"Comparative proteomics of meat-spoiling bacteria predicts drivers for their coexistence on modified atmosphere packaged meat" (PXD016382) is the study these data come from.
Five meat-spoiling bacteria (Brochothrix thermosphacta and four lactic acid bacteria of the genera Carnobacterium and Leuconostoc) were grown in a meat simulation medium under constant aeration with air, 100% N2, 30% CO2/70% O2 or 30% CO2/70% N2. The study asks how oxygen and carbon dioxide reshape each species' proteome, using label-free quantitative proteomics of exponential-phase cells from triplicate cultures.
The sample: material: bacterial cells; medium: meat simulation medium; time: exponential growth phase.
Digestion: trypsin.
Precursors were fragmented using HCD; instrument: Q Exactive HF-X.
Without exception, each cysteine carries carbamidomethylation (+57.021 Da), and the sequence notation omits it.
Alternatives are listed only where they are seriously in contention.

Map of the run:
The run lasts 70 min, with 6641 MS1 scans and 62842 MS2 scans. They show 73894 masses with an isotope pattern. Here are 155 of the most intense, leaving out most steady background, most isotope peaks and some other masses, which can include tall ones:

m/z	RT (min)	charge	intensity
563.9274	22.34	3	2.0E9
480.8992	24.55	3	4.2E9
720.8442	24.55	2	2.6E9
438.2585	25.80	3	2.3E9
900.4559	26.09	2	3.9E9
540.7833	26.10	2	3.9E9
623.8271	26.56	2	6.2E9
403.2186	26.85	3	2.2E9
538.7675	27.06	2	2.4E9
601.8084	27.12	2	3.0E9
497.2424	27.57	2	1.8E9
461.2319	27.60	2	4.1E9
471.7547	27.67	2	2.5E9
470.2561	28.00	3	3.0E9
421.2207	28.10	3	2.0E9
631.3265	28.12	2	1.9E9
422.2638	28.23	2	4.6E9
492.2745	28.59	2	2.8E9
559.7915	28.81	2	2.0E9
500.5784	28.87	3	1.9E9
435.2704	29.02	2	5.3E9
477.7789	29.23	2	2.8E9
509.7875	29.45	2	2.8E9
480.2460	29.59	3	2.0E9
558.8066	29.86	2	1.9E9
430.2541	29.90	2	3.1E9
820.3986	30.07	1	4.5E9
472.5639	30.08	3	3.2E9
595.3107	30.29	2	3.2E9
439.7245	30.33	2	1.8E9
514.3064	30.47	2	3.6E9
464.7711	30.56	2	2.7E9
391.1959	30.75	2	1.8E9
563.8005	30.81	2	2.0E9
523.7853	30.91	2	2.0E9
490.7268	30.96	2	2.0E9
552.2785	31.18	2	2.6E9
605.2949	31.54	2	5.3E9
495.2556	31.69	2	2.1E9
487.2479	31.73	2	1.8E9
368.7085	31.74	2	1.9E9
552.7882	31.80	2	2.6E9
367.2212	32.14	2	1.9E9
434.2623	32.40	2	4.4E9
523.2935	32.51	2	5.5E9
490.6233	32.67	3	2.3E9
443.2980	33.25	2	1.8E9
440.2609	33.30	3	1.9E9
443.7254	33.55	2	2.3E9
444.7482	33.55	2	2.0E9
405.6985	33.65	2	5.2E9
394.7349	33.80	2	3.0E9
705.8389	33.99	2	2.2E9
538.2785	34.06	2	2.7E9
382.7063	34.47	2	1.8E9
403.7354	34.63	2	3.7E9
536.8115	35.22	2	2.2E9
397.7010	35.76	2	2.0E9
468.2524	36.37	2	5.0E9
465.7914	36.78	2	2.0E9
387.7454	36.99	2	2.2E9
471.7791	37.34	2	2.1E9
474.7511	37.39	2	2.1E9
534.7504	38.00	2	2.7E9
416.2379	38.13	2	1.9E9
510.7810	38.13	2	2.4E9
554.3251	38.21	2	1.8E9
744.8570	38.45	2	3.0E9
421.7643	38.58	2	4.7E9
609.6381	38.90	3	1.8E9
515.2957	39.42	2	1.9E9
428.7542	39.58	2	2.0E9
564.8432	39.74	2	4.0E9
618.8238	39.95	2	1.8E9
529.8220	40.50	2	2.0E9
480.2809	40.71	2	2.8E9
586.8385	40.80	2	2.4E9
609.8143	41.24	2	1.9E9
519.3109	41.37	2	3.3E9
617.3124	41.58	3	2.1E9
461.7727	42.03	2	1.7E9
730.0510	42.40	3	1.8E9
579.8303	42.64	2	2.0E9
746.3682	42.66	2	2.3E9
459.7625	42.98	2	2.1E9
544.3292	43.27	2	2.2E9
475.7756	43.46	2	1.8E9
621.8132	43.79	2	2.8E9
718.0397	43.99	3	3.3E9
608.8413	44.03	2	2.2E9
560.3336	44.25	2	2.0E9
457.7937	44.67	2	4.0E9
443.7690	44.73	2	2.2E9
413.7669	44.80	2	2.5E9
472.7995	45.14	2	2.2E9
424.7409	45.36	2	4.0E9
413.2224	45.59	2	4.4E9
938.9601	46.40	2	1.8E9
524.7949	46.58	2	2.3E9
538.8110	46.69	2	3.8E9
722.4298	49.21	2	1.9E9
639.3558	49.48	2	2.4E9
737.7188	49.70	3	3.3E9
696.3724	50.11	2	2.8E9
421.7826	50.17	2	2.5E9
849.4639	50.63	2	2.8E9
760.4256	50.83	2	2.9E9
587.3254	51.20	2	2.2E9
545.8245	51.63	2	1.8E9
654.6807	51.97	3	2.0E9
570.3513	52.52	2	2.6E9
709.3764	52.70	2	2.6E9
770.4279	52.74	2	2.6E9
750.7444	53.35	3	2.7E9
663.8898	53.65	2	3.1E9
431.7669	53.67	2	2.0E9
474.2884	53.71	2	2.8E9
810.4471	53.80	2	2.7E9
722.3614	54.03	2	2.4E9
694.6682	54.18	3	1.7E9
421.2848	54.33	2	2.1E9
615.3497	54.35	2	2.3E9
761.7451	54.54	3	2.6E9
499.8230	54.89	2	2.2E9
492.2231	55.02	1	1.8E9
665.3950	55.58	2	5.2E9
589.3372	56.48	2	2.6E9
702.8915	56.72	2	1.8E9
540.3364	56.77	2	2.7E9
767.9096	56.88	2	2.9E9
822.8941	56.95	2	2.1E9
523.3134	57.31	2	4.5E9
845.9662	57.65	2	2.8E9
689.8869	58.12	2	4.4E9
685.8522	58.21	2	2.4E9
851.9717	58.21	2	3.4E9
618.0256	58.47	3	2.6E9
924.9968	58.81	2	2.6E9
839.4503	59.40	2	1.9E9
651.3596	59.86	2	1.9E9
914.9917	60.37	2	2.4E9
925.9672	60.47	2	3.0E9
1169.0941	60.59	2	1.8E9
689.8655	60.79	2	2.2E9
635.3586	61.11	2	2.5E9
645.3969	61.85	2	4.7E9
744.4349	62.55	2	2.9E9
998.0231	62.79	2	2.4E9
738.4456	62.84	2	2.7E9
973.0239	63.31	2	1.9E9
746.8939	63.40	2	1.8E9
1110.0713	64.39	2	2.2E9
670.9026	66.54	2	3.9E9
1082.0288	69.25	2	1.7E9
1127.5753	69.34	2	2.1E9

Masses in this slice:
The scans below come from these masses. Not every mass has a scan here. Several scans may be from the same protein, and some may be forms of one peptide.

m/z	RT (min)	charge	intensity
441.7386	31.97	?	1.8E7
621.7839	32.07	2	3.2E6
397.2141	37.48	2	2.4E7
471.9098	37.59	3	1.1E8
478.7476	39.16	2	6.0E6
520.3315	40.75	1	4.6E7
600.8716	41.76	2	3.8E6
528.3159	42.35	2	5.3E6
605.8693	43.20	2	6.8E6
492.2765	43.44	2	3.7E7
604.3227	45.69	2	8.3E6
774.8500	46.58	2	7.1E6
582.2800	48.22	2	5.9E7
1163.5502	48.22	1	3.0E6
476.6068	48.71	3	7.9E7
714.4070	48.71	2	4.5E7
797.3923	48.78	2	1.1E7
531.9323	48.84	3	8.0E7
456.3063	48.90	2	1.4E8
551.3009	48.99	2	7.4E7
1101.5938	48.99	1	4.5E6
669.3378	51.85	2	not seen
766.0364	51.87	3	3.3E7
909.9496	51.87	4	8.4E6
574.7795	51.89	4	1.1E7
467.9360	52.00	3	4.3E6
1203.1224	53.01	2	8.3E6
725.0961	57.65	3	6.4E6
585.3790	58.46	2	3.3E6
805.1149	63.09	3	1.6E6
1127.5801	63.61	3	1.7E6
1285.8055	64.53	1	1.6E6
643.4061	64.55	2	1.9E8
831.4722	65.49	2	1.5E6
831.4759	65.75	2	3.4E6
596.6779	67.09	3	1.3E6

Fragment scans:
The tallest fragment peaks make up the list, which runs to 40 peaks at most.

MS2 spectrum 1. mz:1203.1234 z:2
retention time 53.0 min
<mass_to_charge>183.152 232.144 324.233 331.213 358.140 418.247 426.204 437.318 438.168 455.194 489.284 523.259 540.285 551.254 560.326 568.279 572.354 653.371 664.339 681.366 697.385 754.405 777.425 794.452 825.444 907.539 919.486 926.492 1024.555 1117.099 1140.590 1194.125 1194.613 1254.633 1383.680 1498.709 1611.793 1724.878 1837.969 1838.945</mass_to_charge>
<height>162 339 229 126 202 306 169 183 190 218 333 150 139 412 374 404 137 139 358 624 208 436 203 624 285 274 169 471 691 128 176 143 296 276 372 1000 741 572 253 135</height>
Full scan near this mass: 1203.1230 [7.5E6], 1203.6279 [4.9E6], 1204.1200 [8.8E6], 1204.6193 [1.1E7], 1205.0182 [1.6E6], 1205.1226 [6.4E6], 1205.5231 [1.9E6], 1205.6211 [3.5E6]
Ion assignments:
- y2, 232.144
- PIL internal, 324.233
- y3, 331.213
- b4, 358.140
- y4, 418.247
- PILL internal, 437.318
- b5-NH3, 438.168
- b5, 455.194
- y5, 489.284
- a6, 540.285
- b6-NH3, 551.254
- y6, 560.326
- b6, 568.279
- a7, 653.371
- b7-NH3, 664.339
- b7, 681.366
- y7, 697.385
- y8, 754.405
- b8-NH3, 777.425
- b8, 794.452
- y9, 825.444
- b9, 907.539
- y18 2+, 919.486
- y10, 926.492
- y20 2+, 1024.555
- y22 2+, 1117.099
- y12, 1140.590
- precursor-H2O 2+, 1194.125
- precursor-NH3 2+, 1194.613
- y13, 1254.633
- y14, 1383.680
- y15, 1498.709
- y16, 1611.793
- y17, 1724.878
- y18, 1837.969
Interpretation: GDANPILLIDENDVTAGHAASVGR - fairly confident
Protein: Fe-S cluster assembly protein SufD (sufD, A0AAW9JWN3)

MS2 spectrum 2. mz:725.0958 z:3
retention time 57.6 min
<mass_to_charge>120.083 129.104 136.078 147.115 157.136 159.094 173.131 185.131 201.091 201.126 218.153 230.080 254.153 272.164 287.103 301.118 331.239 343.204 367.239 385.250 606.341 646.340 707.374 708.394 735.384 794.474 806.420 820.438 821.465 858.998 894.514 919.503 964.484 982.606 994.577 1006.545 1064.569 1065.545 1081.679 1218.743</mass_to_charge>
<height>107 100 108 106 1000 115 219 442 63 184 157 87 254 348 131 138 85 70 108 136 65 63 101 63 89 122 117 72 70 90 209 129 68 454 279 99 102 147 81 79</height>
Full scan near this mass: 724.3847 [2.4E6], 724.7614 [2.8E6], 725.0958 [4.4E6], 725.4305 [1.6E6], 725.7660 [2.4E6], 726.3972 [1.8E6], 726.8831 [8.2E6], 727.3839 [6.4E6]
Ion assignments:
- y1-H2O, 129.104
- y1, 147.115
- a2, 157.136
- b2, 185.131
- AE internal, 201.091
- y2-NH3, 201.126
- y2, 218.153
- b3-H2O, 254.153
- b3, 272.164
- y3, 331.239
- b4-H2O, 367.239
- b4, 385.250
- y15 2+, 794.474
- y16 2+, 858.998
- y17 2+, 894.514
- y9, 982.606
- y19 2+, 994.577
- y10, 1081.679
- y11, 1218.743
Interpretation: AISLAEGLAQHVPAEQLLIAK via the M+1 peak - confident
Protein: Beta-glucosidase BglX (bglX, A0AAW9JMJ4)

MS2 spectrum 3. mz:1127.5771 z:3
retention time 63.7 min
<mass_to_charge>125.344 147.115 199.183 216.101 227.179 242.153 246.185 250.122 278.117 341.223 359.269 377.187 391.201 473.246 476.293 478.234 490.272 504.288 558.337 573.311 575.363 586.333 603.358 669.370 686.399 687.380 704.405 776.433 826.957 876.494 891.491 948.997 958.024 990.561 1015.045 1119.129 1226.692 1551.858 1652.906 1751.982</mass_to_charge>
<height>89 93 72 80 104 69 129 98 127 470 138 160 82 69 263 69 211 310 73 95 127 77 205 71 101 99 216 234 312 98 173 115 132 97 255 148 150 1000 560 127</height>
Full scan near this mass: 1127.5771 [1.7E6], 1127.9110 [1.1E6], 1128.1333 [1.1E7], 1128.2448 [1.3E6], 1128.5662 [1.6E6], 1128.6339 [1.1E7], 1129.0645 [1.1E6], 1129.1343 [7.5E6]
Ion assignments: -
Interpretation: no reliable match

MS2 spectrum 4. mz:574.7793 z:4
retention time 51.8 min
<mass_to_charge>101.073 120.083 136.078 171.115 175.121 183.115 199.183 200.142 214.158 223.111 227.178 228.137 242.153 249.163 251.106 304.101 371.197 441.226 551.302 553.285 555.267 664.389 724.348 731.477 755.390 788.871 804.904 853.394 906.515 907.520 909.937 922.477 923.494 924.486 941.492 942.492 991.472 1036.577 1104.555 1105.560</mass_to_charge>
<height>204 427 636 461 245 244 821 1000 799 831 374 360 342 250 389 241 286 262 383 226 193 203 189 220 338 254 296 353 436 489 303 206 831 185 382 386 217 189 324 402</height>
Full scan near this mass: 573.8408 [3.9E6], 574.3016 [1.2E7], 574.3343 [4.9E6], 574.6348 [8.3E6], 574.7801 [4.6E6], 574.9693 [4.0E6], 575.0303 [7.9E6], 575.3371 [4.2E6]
Ion assignments:
- imm F, 120.083
- imm Y, 136.078
- y1, 175.121
- a2, 200.142
- b2, 228.137
- y3, 441.226
- y4, 555.267
- y12 2+, 724.348
- y13 2+, 788.871
- y14 2+, 853.394
- y15 2+, 909.937
- y8, 991.472
Interpretation: NLSYLEEAFTHSSYVNEHR - confident
Protein: Ribonuclease 3 (rnc, A0AAW9KB63)
Probably co-isolated: IGADFLYSVNSLHER, charge 3, m/z 574.30; its peaks: b2 171.115, b3 242.153, y6 755.390, y8 941.492, y9 1104.555

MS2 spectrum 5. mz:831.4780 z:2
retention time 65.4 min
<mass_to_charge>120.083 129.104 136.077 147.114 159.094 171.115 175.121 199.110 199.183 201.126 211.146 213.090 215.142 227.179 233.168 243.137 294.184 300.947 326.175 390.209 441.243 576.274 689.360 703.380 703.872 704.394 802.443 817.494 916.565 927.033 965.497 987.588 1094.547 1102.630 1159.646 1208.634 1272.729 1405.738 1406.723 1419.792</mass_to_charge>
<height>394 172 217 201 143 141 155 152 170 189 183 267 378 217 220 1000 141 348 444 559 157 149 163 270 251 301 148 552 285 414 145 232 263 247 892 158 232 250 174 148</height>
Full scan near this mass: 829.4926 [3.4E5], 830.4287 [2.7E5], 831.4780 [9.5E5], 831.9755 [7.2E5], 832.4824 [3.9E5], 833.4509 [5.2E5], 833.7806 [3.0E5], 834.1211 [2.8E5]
Ion assignments:
- imm F, 120.083
- LG internal, 171.115
- y1, 175.121
- TV internal, 201.126
- a2, 215.142
- b2, 243.137
- b3, 390.209
- y6, 704.394
- y7, 817.494
- y8, 916.565
- y9, 987.588
- y10, 1102.630
- y11, 1159.646
- y12, 1272.729
- y13, 1419.792
Interpretation: IEFLGDAVLELTVSR - fairly confident
Protein: Ribonuclease 3 (rnc, A0AAW9KB63)

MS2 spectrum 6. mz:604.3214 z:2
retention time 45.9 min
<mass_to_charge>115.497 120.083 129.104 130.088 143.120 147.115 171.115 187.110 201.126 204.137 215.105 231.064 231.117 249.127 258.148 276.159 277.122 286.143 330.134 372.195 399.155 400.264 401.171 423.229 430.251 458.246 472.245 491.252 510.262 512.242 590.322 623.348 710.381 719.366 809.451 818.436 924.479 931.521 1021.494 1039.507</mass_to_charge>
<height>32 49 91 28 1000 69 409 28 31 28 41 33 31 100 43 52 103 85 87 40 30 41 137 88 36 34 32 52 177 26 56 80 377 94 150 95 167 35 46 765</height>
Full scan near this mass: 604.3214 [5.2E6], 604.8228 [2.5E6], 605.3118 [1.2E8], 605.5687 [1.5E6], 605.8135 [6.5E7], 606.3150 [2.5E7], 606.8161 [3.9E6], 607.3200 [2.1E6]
Ion assignments:
- imm F, 120.083
- y1-H2O, 129.104
- y1-NH3, 130.088
- y1, 147.115
- y2-NH3, 187.110
- y2, 204.137
- a2, 249.127
- b2, 277.122
- b3-H2O, 372.195
- y5, 491.252
- y6, 590.322
- y7, 719.366
- y8, 818.436
- y9, 931.521
Interpretation: EFIVEVSAEGK - confident
Protein: Ribonuclease 3 (rnc, A0AAW9KB63)
Probably co-isolated: AVDDVSLSFEK, charge 2, m/z 605.31; its peaks: b2 171.115, y2 276.159, b3 286.143, b4 401.171, y3 423.229, y4 510.262, y5 623.348, y6 710.381, y7 809.451, y8 924.479, y9 1039.507

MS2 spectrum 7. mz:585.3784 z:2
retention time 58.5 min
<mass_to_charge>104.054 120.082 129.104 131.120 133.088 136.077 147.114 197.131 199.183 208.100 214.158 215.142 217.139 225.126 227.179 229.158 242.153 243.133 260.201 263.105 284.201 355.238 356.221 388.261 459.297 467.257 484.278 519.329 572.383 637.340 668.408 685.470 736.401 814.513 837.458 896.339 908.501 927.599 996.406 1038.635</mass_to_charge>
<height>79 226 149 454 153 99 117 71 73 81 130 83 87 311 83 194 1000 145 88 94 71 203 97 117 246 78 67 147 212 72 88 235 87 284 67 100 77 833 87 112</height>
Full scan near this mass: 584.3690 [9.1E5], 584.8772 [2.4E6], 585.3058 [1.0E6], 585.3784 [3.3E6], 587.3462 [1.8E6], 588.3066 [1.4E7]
Ion assignments:
- y1-H2O, 129.104
- y1, 147.114
- LL-CO internal, 199.183
- a2, 214.158
- b2-NH3, 225.126
- LL internal, 227.179
- b2, 242.153
- y2, 260.201
- b3, 355.238
- LEL internal, 356.221
- y3, 388.261
- y4, 459.297
- b4-NH3, 467.257
- b4, 484.278
- y9-H2O 2+, 519.329
- y5, 572.383
- y6, 685.470
- y7, 814.513
- y8, 927.599
- y9-NH3, 1038.635
Interpretation: IQLELLAQLK via the M+1 peak - confident
Protein: Beta-glucosidase BglX (bglX, A0AAW9JMJ4)

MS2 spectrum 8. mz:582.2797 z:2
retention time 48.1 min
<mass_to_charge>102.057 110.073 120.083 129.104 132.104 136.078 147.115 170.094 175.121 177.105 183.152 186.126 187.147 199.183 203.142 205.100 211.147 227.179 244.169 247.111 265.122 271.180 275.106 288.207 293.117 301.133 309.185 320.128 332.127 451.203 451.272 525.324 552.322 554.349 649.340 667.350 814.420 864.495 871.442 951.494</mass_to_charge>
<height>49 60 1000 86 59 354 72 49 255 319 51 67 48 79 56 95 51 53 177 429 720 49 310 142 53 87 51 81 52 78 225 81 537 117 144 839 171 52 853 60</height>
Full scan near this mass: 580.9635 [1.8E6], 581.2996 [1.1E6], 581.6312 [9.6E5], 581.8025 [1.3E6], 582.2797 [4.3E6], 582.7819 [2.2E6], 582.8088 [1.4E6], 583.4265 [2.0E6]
Ion assignments:
- a1, 102.057
- imm F, 120.083
- imm Y, 136.078
- y1, 175.121
- GF-CO internal, 177.105
- GF internal, 205.100
- a2, 265.122
- y2-NH3, 271.180
- b2-H2O, 275.106
- y2, 288.207
- b2, 293.117
- GFD internal, 320.128
- b3-H2O, 332.127
- y3, 451.272
- y4, 552.322
- y5-H2O, 649.340
- y5, 667.350
- y6, 814.420
- y7, 871.442
Interpretation: EYGFDTYIR - confident
Protein: Ribonuclease 3 (rnc, A0AAW9KB63)

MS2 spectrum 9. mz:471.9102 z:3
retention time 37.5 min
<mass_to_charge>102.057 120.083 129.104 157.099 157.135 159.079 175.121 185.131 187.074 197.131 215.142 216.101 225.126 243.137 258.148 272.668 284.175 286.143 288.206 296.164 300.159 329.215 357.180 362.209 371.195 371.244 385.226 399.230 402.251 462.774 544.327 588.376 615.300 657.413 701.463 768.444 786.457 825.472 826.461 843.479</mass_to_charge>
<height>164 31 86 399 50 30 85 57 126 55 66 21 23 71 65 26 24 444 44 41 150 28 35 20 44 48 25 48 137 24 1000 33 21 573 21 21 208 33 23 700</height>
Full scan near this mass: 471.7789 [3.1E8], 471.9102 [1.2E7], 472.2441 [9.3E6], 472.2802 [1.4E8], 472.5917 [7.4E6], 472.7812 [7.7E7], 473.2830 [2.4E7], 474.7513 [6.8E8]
Ion assignments:
- imm F, 120.083
- a2, 157.135
- b2, 185.131
- y2, 284.175
- y11 2+, 615.300
Interpretation: IATGAFSHVMDHK - tentative
Protein: Ribonuclease 3 (rnc, A0AAW9KB63), if the peptide is right

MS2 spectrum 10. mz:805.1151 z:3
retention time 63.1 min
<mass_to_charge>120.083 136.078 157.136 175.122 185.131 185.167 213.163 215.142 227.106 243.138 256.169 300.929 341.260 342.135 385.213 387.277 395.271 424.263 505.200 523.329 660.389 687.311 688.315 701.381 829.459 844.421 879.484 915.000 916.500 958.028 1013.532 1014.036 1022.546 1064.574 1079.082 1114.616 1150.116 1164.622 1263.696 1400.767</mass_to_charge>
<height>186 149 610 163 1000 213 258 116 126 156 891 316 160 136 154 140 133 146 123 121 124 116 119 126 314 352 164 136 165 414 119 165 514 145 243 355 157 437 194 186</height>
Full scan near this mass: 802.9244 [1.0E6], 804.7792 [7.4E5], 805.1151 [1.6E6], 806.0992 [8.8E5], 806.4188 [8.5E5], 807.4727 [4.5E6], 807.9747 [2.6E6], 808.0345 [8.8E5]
Ion assignments:
- imm F, 120.083
- a2, 157.136
- y1, 175.122
- b2, 185.131
- LV-CO internal, 185.167
- LV internal, 213.163
- y4-NH3 2+, 243.138
- b3, 256.169
- AALE internal, 385.213
- y3, 387.277
- y7, 829.459
- y8, 916.500
- y18 2+, 958.028
- b20 2+, 1013.532
- y19-NH3 2+, 1014.036
- y19 2+, 1022.546
- y20 2+, 1079.082
- y21 2+, 1114.616
- y22 2+, 1150.116
- y10, 1164.622
- y11, 1263.696
- y12, 1400.767
Interpretation: IAALESAVSGLHVTFSPMVDLVR via the M+1 peak - fairly confident
Protein: Beta-glucosidase BglX (bglX, A0AAW9JMJ4)

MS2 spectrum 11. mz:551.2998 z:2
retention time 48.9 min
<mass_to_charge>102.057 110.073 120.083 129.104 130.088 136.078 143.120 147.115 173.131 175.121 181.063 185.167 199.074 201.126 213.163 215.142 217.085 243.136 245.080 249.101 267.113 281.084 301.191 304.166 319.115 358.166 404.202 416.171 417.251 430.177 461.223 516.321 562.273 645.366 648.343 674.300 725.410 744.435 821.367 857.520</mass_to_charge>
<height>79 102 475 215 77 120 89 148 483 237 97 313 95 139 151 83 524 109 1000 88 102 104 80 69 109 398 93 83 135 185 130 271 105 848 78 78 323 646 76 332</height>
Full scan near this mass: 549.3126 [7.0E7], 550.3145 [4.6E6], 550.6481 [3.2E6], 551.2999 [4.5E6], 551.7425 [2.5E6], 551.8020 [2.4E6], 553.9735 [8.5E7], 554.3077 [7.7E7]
Ion assignments:
- imm E, 102.057
- y1, 175.121
- LV-CO internal, 185.167
- LV internal, 213.163
- EL-CO internal, 215.142
- a2, 217.085
- EL internal, 243.136
- b2, 245.080
- y2, 304.166
- b3, 358.166
- y3, 417.251
- y4, 516.321
- y5, 645.366
- y6, 744.435
- y7, 857.520
Interpretation: DELVEVIER - confident
Protein: Fe-S cluster assembly protein SufD (sufD, A0AAW9JWN3)

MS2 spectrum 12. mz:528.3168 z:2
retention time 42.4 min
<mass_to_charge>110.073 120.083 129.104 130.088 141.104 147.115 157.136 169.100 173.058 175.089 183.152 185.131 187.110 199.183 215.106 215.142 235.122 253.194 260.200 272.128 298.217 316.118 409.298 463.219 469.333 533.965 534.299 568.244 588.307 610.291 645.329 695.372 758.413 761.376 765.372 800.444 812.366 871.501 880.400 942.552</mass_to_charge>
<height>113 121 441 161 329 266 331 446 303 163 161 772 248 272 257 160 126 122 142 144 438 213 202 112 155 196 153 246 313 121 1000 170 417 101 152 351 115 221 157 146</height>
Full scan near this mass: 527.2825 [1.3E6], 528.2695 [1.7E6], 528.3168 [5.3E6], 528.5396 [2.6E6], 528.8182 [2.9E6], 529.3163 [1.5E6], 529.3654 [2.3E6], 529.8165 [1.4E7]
Ion assignments:
- y1-H2O, 129.104
- y1-NH3, 130.088
- y1, 147.115
- a2, 157.136
- b2, 185.131
- b3, 298.217
- y6, 588.307
- y7, 645.329
- y8, 758.413
- y9, 871.501
Interpretation: IALIGPGAESK - confident
Protein: Beta-glucosidase BglX (bglX, A0AAW9JMJ4)

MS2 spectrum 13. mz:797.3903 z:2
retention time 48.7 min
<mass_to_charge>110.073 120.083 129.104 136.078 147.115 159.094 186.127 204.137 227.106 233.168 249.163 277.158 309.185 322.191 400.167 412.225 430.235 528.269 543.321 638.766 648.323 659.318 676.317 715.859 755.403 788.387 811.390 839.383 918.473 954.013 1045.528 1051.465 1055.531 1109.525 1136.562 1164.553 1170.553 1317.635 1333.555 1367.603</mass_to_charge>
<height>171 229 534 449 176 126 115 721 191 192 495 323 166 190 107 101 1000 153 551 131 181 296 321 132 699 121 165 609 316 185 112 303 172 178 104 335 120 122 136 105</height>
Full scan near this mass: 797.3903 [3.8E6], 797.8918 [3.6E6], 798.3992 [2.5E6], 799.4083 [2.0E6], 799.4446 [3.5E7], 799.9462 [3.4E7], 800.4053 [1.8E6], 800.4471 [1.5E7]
Ion assignments:
- imm H, 110.073
- imm F, 120.083
- y1-H2O, 129.104
- imm Y, 136.078
- y1, 147.115
- y2-H2O, 186.127
- y2, 204.137
- PE internal, 227.106
- a2, 249.163
- b2, 277.158
- FDH internal, 400.167
- y4-H2O, 412.225
- y4, 430.235
- y9 2+, 528.269
- y5, 543.321
- a5, 648.323
- y11 2+, 659.318
- b5, 676.317
- y12 2+, 715.859
- y7, 755.403
- precursor-H2O 2+, 788.387
- a6, 811.390
- b6, 839.383
- y8, 918.473
- b8, 1051.465
- y9, 1055.531
- a9, 1136.562
- b9, 1164.553
- y10, 1170.553
- y11, 1317.635
Interpretation: YLFDHYPDLPEGK - confident
Protein: Ribonuclease 3 (rnc, A0AAW9KB63)

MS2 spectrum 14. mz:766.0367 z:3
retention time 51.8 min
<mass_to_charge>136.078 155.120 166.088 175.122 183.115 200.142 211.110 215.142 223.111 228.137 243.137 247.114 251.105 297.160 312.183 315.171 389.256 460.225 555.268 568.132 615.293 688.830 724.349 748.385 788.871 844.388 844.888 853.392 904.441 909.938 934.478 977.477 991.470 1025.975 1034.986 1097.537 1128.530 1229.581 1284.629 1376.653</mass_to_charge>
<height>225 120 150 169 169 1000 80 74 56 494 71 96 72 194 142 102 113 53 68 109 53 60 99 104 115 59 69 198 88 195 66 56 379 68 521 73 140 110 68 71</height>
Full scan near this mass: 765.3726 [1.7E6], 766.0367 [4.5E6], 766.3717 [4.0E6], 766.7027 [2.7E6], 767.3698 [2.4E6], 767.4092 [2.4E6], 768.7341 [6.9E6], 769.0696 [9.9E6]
The same neutral mass as scan 4, in a different charge state and at about the same time. Recurring here: that scan's b2, y1, y4, y8, y12 2+, y13 2+, y14 2+ and y15 2+.
Ion assignments:
- imm Y, 136.078
- y1, 175.122
- a2, 200.142
- b2-NH3, 211.110
- LE-CO internal, 215.142
- SY-CO internal, 223.111
- b2, 228.137
- LE internal, 243.137
- SY internal, 251.105
- b3-H2O, 297.160
- y2, 312.183
- b3, 315.171
- b4-H2O, 460.225
- y4, 555.268
- y10 2+, 615.293
- y11 2+, 688.830
- y12 2+, 724.349
- y13 2+, 788.871
- y14-H2O 2+, 844.388
- y14-NH3 2+, 844.888
- y14 2+, 853.392
- y7, 904.441
- y15 2+, 909.938
- y8, 991.470
- y17-H2O 2+, 1025.975
- y17 2+, 1034.986
- y9, 1128.530
- y10, 1229.581
- y11, 1376.653
Interpretation: NLSYLEEAFTHSSYVNEHR - confident
Protein: Ribonuclease 3 (rnc, A0AAW9KB63)

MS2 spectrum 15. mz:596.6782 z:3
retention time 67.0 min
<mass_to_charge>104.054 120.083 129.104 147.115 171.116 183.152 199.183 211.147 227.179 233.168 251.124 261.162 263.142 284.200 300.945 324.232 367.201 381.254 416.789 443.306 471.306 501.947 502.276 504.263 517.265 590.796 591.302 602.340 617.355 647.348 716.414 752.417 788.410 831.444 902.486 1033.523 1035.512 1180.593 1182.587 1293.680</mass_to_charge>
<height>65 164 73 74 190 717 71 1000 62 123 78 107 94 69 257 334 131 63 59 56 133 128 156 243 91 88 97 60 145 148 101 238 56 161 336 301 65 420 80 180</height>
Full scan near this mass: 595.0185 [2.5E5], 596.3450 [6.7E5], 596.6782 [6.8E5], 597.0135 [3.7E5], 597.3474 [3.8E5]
Ion assignments:
- imm M, 104.054
- imm F, 120.083
- y1-H2O, 129.104
- y1, 147.115
- b2, 171.116
- IP-CO internal, 183.152
- LI-CO internal, 199.183
- IP internal, 211.147
- LI internal, 227.179
- IF-CO internal, 233.168
- IF internal, 261.162
- b3, 284.200
- IPL internal, 324.232
- y3, 367.201
- b4, 381.254
- y13 3+, 501.947
- y4, 504.263
- y9 2+, 517.265
- y10 2+, 590.796
- y10 2+ isotope, 591.302
- PLIFM internal, 602.340
- y11 2+, 647.348
- y6, 716.414
- y13 2+, 752.417
- y7, 831.444
- y8, 902.486
- y9, 1033.523
- y10, 1180.593
- y11, 1293.680
Interpretation: LGIPLIFMADVIHGYK via the M+1 peak - confident
Protein: Beta-glucosidase BglX (bglX, A0AAW9JMJ4)

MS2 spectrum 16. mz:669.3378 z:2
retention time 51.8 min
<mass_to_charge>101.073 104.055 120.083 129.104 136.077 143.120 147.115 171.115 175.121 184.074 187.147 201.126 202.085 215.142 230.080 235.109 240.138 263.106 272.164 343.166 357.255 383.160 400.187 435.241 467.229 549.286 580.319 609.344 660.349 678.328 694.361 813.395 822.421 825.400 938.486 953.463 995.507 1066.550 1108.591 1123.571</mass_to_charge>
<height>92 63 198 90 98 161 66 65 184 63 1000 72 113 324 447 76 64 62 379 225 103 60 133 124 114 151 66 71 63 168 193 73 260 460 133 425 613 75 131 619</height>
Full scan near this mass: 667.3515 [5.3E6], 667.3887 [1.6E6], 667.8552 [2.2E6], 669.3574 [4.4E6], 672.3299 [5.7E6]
Ion assignments:
- imm F, 120.083
- imm Y, 136.077
- LG-CO internal, 143.120
- LG internal, 171.115
- y1, 175.121
- a2, 202.085
- b2, 230.080
- b3, 343.166
- b4-NH3, 383.160
- b4, 400.187
- y3, 435.241
- y4, 549.286
- b6, 660.349
- y5, 678.328
- y6, 825.400
- y7, 938.486
- y8, 995.507
- y9, 1108.591
Interpretation: NDLGLFENPYR - confident
Protein: Beta-glucosidase BglX (bglX, A0AAW9JMJ4)
Probably co-isolated: TLGLMQNLYER, charge 2, m/z 669.36; its peaks: b2 215.142, b3 272.164, y3 467.229, y4 580.319, y5 694.361, y6 822.421, y7 953.463, y8 1066.550, y9 1123.571

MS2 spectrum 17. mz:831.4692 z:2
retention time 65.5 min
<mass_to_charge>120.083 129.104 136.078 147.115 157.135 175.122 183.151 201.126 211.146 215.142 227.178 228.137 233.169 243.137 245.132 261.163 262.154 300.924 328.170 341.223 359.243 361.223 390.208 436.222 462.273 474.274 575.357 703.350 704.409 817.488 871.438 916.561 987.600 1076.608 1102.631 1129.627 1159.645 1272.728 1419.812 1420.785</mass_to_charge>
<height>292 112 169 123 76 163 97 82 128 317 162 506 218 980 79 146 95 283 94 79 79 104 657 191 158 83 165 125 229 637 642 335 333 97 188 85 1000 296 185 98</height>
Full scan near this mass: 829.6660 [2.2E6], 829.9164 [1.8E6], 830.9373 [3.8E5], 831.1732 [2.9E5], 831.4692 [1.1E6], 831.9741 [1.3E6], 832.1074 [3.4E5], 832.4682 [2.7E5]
Same precursor as scan 5 and at about the same time. Shared peaks include that scan's y6, y7, y8, y9, y10, y11, y12 and y13.
Ion assignments:
- imm F, 120.083
- y1, 175.122
- TV internal, 201.126
- a2, 215.142
- FL-CO internal, 233.169
- b2, 243.137
- y2-NH3, 245.132
- FL internal, 261.163
- y2, 262.154
- y3, 361.223
- b3, 390.208
- y4, 462.273
- y5, 575.357
- y6, 704.409
- y7, 817.488
- y8, 916.561
- y9, 987.600
- y10, 1102.631
- y11, 1159.645
- y12, 1272.728
- y13, 1419.812
Interpretation: IEFLGDAVLELTVSR - confident
Protein: Ribonuclease 3 (rnc, A0AAW9KB63)

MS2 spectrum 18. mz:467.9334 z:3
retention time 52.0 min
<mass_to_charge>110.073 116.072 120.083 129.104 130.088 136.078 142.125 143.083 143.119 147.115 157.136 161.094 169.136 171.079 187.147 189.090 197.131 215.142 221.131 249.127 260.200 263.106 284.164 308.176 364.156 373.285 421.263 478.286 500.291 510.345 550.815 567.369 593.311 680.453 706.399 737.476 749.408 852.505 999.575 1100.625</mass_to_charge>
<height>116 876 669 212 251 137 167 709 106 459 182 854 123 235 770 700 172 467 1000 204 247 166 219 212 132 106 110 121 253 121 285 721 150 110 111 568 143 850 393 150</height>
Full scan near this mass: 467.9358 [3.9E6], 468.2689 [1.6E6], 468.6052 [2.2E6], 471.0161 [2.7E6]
Ion assignments:
- imm H, 110.073
- imm F, 120.083
- y1-H2O, 129.104
- y1-NH3, 130.088
- y1, 147.115
- a2, 161.094
- b2-H2O, 171.079
- y3 2+, 187.147
- b2, 189.090
- TL-H2O internal, 197.131
- TL internal, 215.142
- TF-CO internal, 221.131
- TF internal, 249.127
- y2, 260.200
- FN(deam) internal, 263.106
- b3-H2O, 284.164
- IGH internal, 308.176
- TFN(deam) internal, 364.156
- y3, 373.285
- IGHI internal, 421.263
- y9 2+, 500.291
- y4, 510.345
- y10 2+, 550.815
- y5, 567.369
- y6, 680.453
- y7, 737.476
- y8, 852.505
- y9, 999.575
- y10, 1100.625
Interpretation: STLTFN(deam)GIGHIIK - confident
Protein: Fe-S cluster assembly protein SufD (sufD, A0AAW9JWN3)

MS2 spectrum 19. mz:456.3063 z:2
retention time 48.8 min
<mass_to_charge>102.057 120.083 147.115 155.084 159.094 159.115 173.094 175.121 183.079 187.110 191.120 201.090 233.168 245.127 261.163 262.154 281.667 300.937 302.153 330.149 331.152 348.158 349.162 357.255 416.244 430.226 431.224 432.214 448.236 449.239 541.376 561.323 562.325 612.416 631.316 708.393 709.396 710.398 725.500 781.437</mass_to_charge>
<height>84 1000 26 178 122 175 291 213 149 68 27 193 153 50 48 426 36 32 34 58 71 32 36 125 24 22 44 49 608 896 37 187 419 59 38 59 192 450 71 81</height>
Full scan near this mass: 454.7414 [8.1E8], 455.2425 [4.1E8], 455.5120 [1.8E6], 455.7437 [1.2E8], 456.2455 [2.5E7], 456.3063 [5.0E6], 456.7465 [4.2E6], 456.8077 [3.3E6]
Ion assignments:
- y1, 147.115
- a2, 159.115
- b2, 187.110
- y3, 357.255
- y5, 541.376
- y6, 612.416
- y7, 725.500
Interpretation: SVIAAIPIK - leaning
Protein: Fe-S cluster assembly protein SufD (sufD, A0AAW9JWN3), if the peptide is right

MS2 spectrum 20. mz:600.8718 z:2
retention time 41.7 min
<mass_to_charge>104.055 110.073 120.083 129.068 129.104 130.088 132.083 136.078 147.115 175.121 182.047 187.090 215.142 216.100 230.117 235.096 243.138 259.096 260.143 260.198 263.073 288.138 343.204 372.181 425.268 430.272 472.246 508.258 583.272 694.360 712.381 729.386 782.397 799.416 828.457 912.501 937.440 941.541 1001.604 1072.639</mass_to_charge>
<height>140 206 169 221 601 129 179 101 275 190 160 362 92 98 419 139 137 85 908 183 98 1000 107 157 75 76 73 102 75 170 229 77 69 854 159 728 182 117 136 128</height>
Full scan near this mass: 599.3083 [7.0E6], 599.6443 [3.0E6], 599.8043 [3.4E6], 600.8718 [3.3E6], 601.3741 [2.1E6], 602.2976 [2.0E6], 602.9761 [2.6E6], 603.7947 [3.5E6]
Ion assignments:
- y1-H2O, 129.104
- y1-NH3, 130.088
- y1, 147.115
- y2, 260.198
- b7, 729.386
- b8, 828.457
- b9, 941.541
- y9, 1001.604
- y10, 1072.639
Interpretation: KAAEESIVLLK - fairly confident
Protein: Beta-glucosidase BglX (bglX, A0AAW9JMJ4)

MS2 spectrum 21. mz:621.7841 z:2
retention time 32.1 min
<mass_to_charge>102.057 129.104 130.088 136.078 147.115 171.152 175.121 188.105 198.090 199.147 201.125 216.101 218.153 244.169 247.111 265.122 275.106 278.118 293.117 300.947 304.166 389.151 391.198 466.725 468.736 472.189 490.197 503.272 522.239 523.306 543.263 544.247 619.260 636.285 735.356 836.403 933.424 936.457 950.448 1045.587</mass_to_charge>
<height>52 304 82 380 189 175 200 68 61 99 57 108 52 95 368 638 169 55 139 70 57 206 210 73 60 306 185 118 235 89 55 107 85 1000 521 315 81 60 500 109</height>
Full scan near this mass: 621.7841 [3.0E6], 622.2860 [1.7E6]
Ion assignments:
- a1, 102.057
- imm Y, 136.078
- y1, 175.121
- NT-CO internal, 188.105
- NT-H2O internal, 198.090
- TV internal, 201.125
- NT internal, 216.101
- a2, 265.122
- b2-H2O, 275.106
- YN internal, 278.118
- b2, 293.117
- y2, 304.166
- b3-H2O, 389.151
- y3, 391.198
- y8-H2O 2+, 466.725
- b4-H2O, 490.197
- y4, 522.239
- y5-NH3, 619.260
- y5, 636.285
- y6, 735.356
- y7, 836.403
- y8-NH3, 933.424
- y8, 950.448
Interpretation: EYNTVNMSER - confident
Protein: Beta-glucosidase BglX (bglX, A0AAW9JMJ4)

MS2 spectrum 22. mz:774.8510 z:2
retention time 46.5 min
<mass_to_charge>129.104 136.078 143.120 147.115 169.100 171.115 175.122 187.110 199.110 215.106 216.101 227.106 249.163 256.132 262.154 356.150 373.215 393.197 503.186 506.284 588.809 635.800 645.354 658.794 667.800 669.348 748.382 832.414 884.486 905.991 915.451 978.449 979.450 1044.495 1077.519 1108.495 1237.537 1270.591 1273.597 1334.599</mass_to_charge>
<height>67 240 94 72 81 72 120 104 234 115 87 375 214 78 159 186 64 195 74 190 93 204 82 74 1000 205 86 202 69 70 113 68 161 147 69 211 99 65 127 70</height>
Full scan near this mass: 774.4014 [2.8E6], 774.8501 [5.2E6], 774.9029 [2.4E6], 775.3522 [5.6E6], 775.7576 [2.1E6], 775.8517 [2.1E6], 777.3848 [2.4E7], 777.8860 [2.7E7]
Ion assignments:
- imm Y, 136.078
- y1, 175.122
- a2, 187.110
- PE-CO internal, 199.110
- b2, 215.106
- PE internal, 227.106
- y2, 262.154
- PEE internal, 356.150
- y3, 393.197
- PEEM(ox) internal, 503.186
- y4, 506.284
- y10-CH4SO 2+, 635.800
- y10-H2O 2+, 658.794
- y10 2+, 667.800
- y5, 669.348
- y6, 832.414
- y7-CH4SO, 915.451
- y7, 979.450
- y8-CH4SO, 1044.495
- y8, 1108.495
- y9, 1237.537
- y10-CH4SO, 1270.591
- y10, 1334.599
Interpretation: VDPEEM(ox)YYLMSR - confident
Protein: Fe-S cluster assembly protein SufD (sufD, A0AAW9JWN3)

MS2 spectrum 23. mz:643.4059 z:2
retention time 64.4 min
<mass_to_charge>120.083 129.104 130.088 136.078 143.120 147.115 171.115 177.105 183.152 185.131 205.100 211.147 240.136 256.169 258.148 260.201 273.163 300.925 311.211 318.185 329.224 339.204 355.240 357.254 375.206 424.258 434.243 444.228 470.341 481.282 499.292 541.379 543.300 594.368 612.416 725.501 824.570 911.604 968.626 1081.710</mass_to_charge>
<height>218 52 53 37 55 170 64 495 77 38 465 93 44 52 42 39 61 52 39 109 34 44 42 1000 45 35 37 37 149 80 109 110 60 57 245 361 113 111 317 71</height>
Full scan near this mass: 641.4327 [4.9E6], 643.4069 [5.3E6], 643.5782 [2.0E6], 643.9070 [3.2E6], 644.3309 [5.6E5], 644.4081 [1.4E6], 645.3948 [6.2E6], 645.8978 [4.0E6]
Ion assignments:
- imm F, 120.083
- y1-H2O, 129.104
- y1-NH3, 130.088
- LG-CO internal, 143.120
- y1, 147.115
- LG internal, 171.115
- a2, 177.105
- IP-CO internal, 183.152
- IA internal, 185.131
- b2, 205.100
- IP internal, 211.147
- LGS-H2O internal, 240.136
- IAA internal, 256.169
- LGS internal, 258.148
- y2, 260.201
- b3, 318.185
- VIAA internal, 355.240
- y3, 357.254
- b4, 375.206
- b5-H2O, 444.228
- y4, 470.341
- y5, 541.379
- b6-H2O, 543.300
- y6, 612.416
- y7, 725.501
- y8, 824.570
- y9, 911.604
- y10, 968.626
- y11, 1081.710
Interpretation: GFLGSVIAAIPIK - confident
Protein: Fe-S cluster assembly protein SufD (sufD, A0AAW9JWN3)

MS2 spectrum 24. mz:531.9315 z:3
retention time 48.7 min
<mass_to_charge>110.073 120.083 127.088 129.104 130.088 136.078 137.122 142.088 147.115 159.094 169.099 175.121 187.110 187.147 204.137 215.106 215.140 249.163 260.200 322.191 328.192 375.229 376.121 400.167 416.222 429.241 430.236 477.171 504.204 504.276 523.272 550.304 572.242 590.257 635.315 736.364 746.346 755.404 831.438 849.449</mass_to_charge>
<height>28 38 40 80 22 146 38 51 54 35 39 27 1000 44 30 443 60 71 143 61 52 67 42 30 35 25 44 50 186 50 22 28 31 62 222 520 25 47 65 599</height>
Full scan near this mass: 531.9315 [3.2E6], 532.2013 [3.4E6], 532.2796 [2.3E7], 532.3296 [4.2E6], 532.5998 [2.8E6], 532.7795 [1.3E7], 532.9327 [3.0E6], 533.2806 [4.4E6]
The same neutral mass as scan 13, in a different charge state and at about the same time. The peaks in common include that scan's y1, y2, y4 and y7.
Ion assignments:
- imm H, 110.073
- imm F, 120.083
- y1-NH3, 130.088
- imm Y, 136.078
- y1, 147.115
- y2-NH3, 187.110
- y2, 204.137
- a2, 249.163
- y4, 430.236
- y7, 755.404
Interpretation: YLFDHYPDLPEGK - fairly confident
Protein: Ribonuclease 3 (rnc, A0AAW9KB63)

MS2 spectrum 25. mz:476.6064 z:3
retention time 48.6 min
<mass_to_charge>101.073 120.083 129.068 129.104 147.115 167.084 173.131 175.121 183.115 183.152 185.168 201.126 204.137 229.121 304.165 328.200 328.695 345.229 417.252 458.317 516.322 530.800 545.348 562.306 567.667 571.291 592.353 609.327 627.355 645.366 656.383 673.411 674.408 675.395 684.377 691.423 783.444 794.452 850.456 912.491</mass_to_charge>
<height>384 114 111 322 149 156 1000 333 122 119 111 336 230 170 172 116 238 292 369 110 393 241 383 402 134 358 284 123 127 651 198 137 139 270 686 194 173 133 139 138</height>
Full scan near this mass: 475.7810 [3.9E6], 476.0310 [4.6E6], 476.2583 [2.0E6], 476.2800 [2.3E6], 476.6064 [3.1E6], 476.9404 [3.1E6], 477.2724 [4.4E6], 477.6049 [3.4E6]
Relative to scan 11, the neutral mass is about 326.21 Da heavier. The peaks in common include scan 11's y1, y2, y3, y4 and y5. Shifted by that mass: scan 11's b2 to 571.291 (b5 here), b3 to 684.377 (b6 here).
Ion assignments:
- y1, 175.121
- y2, 304.165
- y3, 417.252
- y4, 516.322
- b5, 571.291
- y5-H2O, 627.355
- y5, 645.366
- a6, 656.383
- b6, 684.377
- b7, 783.444
- b8, 912.491
Interpretation: AVRDELVEVIER - confident
Protein: Fe-S cluster assembly protein SufD (sufD, A0AAW9JWN3)

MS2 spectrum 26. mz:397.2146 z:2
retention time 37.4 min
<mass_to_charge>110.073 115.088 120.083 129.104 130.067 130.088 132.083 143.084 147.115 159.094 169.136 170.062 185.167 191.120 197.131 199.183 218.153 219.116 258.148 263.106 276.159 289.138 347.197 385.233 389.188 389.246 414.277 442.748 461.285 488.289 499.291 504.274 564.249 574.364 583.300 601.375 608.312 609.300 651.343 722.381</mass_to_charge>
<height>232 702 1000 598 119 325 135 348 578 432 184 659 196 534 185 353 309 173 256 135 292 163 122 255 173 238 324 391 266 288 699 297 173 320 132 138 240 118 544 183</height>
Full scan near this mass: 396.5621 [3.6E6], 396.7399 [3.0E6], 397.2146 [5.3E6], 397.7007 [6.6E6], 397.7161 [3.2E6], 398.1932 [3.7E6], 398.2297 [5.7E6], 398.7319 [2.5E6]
Ion assignments:
- a2, 115.088
- imm F, 120.083
- y1-H2O, 129.104
- y1-NH3, 130.088
- b2, 143.084
- y1, 147.115
- y2-H2O, 258.148
- y2, 276.159
- y3, 389.246
- y4, 504.274
- y5, 651.343
- y6, 722.381
Interpretation: AAFDIEK - confident
Protein: Class A sortase (RAK27_02990, A0AAW9JVV5)

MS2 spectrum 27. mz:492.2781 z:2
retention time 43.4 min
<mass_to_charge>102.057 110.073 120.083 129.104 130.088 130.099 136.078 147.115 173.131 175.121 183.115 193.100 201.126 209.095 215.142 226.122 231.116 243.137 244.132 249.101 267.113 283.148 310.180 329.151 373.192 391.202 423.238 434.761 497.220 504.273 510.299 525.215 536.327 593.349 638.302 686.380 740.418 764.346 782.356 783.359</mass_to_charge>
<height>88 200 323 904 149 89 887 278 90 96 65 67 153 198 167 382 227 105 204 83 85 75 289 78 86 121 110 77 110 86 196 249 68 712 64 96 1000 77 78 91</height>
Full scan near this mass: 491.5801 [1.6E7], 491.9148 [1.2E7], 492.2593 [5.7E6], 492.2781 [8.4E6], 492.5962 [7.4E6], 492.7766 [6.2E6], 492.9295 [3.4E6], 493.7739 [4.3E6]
Ion assignments:
- imm F, 120.083
- y1, 175.121
- b2-H2O, 226.122
- b2, 244.132
- b3-H2O, 373.192
- b3, 391.202
- y3, 423.238
- y7 2+, 434.761
- y4, 536.327
- y5, 593.349
- y6, 740.418
Interpretation: DKFGITFR - confident
Protein: Ribonuclease 3 (rnc, A0AAW9KB63)

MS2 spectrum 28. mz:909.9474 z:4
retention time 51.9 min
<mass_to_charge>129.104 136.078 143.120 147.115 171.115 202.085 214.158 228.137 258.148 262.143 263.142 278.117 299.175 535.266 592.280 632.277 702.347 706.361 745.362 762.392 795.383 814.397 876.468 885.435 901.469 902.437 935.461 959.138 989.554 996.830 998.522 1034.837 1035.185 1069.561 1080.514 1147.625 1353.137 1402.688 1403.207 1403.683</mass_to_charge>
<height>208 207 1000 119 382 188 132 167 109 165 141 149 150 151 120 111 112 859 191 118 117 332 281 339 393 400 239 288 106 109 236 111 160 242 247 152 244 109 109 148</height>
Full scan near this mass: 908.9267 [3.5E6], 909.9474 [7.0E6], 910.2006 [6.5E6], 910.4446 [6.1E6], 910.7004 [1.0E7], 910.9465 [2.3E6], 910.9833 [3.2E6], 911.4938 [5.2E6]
Ion assignments:
- y1-H2O, 129.104
- imm Y, 136.078
- a2, 143.120
- y1, 147.115
- b2, 171.115
- SN internal, 202.085
- NL internal, 228.137
- b3, 258.148
- y2, 262.143
- NY internal, 278.117
- NLA internal, 299.175
- b5, 535.266
- b6-NH3, 632.277
- y13 2+, 702.347
- b7-NH3, 745.362
- b7, 762.392
- y15 2+, 795.383
- y7, 814.397
- y8, 885.435
- y26 3+, 902.437
- y27 3+, 935.461
- y28 3+, 959.138
- y29 3+, 996.830
- y9, 998.522
- y30 3+, 1034.837
- y10, 1069.561
- y20 2+, 1080.514
- y26 2+, 1353.137
- y27 2+, 1402.688
- b28-H2O 2+, 1403.207
- y13, 1403.683
Interpretation: GISNYNLAVGAGTMKPDQVMGEGNYALAGHNMIDK - fairly confident
Protein: Class A sortase (RAK27_02990, A0AAW9JVV5)

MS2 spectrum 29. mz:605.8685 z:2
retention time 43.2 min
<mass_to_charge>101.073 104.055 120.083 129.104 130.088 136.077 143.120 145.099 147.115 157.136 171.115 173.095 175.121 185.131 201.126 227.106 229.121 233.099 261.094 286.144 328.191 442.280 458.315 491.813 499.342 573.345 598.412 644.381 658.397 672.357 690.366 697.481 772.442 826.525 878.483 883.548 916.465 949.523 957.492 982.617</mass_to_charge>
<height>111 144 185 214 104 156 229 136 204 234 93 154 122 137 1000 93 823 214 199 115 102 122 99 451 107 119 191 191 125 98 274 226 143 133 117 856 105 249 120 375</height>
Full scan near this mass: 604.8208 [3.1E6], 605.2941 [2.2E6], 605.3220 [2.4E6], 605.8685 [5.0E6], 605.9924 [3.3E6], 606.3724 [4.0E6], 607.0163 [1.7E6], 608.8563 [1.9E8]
Ion assignments:
- y1-H2O, 129.104
- y1-NH3, 130.088
- y1, 147.115
- a2, 201.126
- b2, 229.121
- VGE internal, 286.144
- b3, 328.191
- y8 2+, 442.280
- y9 2+, 491.813
- y4, 499.342
- y5, 598.412
- y6, 697.481
- y7, 826.525
- y8, 883.548
- y9, 982.617
Interpretation: DIVGEVVRPVK - confident
Protein: Beta-glucosidase BglX (bglX, A0AAW9JMJ4)

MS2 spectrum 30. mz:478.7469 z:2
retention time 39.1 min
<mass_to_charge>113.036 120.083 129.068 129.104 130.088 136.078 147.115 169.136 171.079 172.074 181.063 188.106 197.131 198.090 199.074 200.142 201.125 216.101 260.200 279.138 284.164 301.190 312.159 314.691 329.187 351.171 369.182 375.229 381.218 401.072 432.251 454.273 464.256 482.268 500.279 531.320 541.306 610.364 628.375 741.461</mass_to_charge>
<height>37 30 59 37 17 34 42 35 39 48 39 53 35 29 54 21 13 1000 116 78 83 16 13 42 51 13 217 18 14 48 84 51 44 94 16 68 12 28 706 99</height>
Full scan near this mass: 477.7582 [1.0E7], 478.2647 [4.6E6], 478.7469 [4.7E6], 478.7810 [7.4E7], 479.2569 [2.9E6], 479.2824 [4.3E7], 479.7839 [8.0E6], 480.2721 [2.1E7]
Ion assignments:
- y1-NH3, 130.088
- imm Y, 136.078
- y1, 147.115
- b2-H2O, 199.074
- y4, 464.256
Interpretation: ESYLPGYK - doubtful
Protein: Beta-glucosidase BglX (bglX, A0AAW9JMJ4), if the peptide is right

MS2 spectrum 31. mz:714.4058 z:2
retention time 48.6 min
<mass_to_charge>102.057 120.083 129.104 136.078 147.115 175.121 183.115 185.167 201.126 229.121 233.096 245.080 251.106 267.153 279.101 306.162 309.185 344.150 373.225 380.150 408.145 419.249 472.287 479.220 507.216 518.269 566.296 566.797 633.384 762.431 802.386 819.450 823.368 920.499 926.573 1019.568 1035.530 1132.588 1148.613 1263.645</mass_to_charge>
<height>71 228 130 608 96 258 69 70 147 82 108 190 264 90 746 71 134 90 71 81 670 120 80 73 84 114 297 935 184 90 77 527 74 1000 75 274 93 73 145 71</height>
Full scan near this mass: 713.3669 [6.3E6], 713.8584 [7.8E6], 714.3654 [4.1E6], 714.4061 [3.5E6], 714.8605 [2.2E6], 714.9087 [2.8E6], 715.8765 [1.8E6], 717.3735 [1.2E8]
Ion assignments:
- y1, 175.121
Interpretation: AVRDELVEVIER - tentative; or SYEVKGTLRFAR via the M+1 peak - doubtful
Protein: Fe-S cluster assembly protein SufD (sufD, A0AAW9JWN3), if the peptide is right

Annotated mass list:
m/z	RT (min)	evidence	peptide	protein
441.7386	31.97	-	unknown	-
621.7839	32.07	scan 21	EYNTVNMSER	bglX
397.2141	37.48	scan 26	AAFDIEK	Class A sortase (A0AAW9JVV5)
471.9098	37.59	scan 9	IATGAFSHVMDHK (uncertain)	rnc, if the peptide is right
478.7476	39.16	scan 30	ESYLPGYK (only a guess)	bglX, if the peptide is right
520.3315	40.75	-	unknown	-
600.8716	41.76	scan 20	KAAEESIVLLK	bglX
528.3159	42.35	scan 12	IALIGPGAESK	bglX
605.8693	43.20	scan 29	DIVGEVVRPVK	bglX
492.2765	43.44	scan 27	DKFGITFR	rnc
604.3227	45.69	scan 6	EFIVEVSAEGK	rnc
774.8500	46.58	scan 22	VDPEEM(ox)YYLMSR	sufD
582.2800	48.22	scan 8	EYGFDTYIR	rnc
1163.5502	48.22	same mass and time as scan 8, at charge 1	EYGFDTYIR	rnc
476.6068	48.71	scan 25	AVRDELVEVIER	sufD
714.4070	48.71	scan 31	AVRDELVEVIER (uncertain)	sufD, if the peptide is right
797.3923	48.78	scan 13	YLFDHYPDLPEGK	rnc
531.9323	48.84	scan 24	YLFDHYPDLPEGK	rnc
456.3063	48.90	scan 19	SVIAAIPIK (uncertain)	sufD, if the peptide is right
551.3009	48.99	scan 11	DELVEVIER	sufD
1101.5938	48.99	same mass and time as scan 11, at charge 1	DELVEVIER	sufD
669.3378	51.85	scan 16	NDLGLFENPYR	bglX
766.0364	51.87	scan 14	NLSYLEEAFTHSSYVNEHR	rnc
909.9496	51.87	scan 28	GISNYNLAVGAGTMKPDQVMGEGNYALAGHNMIDK	Class A sortase (A0AAW9JVV5)
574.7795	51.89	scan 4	NLSYLEEAFTHSSYVNEHR	rnc
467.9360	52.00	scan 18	STLTFN(deam)GIGHIIK	sufD
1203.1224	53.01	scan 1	GDANPILLIDENDVTAGHAASVGR	sufD
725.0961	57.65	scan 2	AISLAEGLAQHVPAEQLLIAK via the M+1 peak	bglX
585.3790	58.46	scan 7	IQLELLAQLK via the M+1 peak	bglX
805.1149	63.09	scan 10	IAALESAVSGLHVTFSPMVDLVR via the M+1 peak	bglX
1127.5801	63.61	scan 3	unknown	-
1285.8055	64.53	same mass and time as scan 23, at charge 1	GFLGSVIAAIPIK	sufD
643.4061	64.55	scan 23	GFLGSVIAAIPIK	sufD
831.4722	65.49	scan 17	IEFLGDAVLELTVSR	rnc
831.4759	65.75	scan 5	IEFLGDAVLELTVSR	rnc
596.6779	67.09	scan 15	LGIPLIFMADVIHGYK via the M+1 peak	bglX

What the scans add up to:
- Scans 1, 11, 18, 22, 23 and 25: 6 peptides of Fe-S cluster assembly protein SufD (sufD, A0AAW9JWN3). These scans cover residues 317-329, 351-386 and 400-424 of its 428 residues. Scans 19 and 31 may belong here too.
- Scans 2, 7, 10, 12, 15, 16, 20, 21 and 29: 9 peptides of Beta-glucosidase BglX (bglX, A0AAW9JMJ4). These scans cover residues 104-119, 143-165, 224-233, 357-367, 389-399, 412-422, 437-457, 507-516 and 669-679 of its 742 residues. Scan 30 may belong here too.
- Scans 4, 5, 6, 8, 13, 14, 17, 24 and 27: 6 peptides of Ribonuclease 3 (rnc, A0AAW9KB63). These scans cover residues 11-37, 47-74, 94-102 and 193-203 of its 231 residues. Scan 9 may belong here too.
- Scans 26 and 28: 2 peptides of Class A sortase (RAK27_02990, A0AAW9JVV5). These scans cover residues 115-149 and 235-241 of its 244 residues.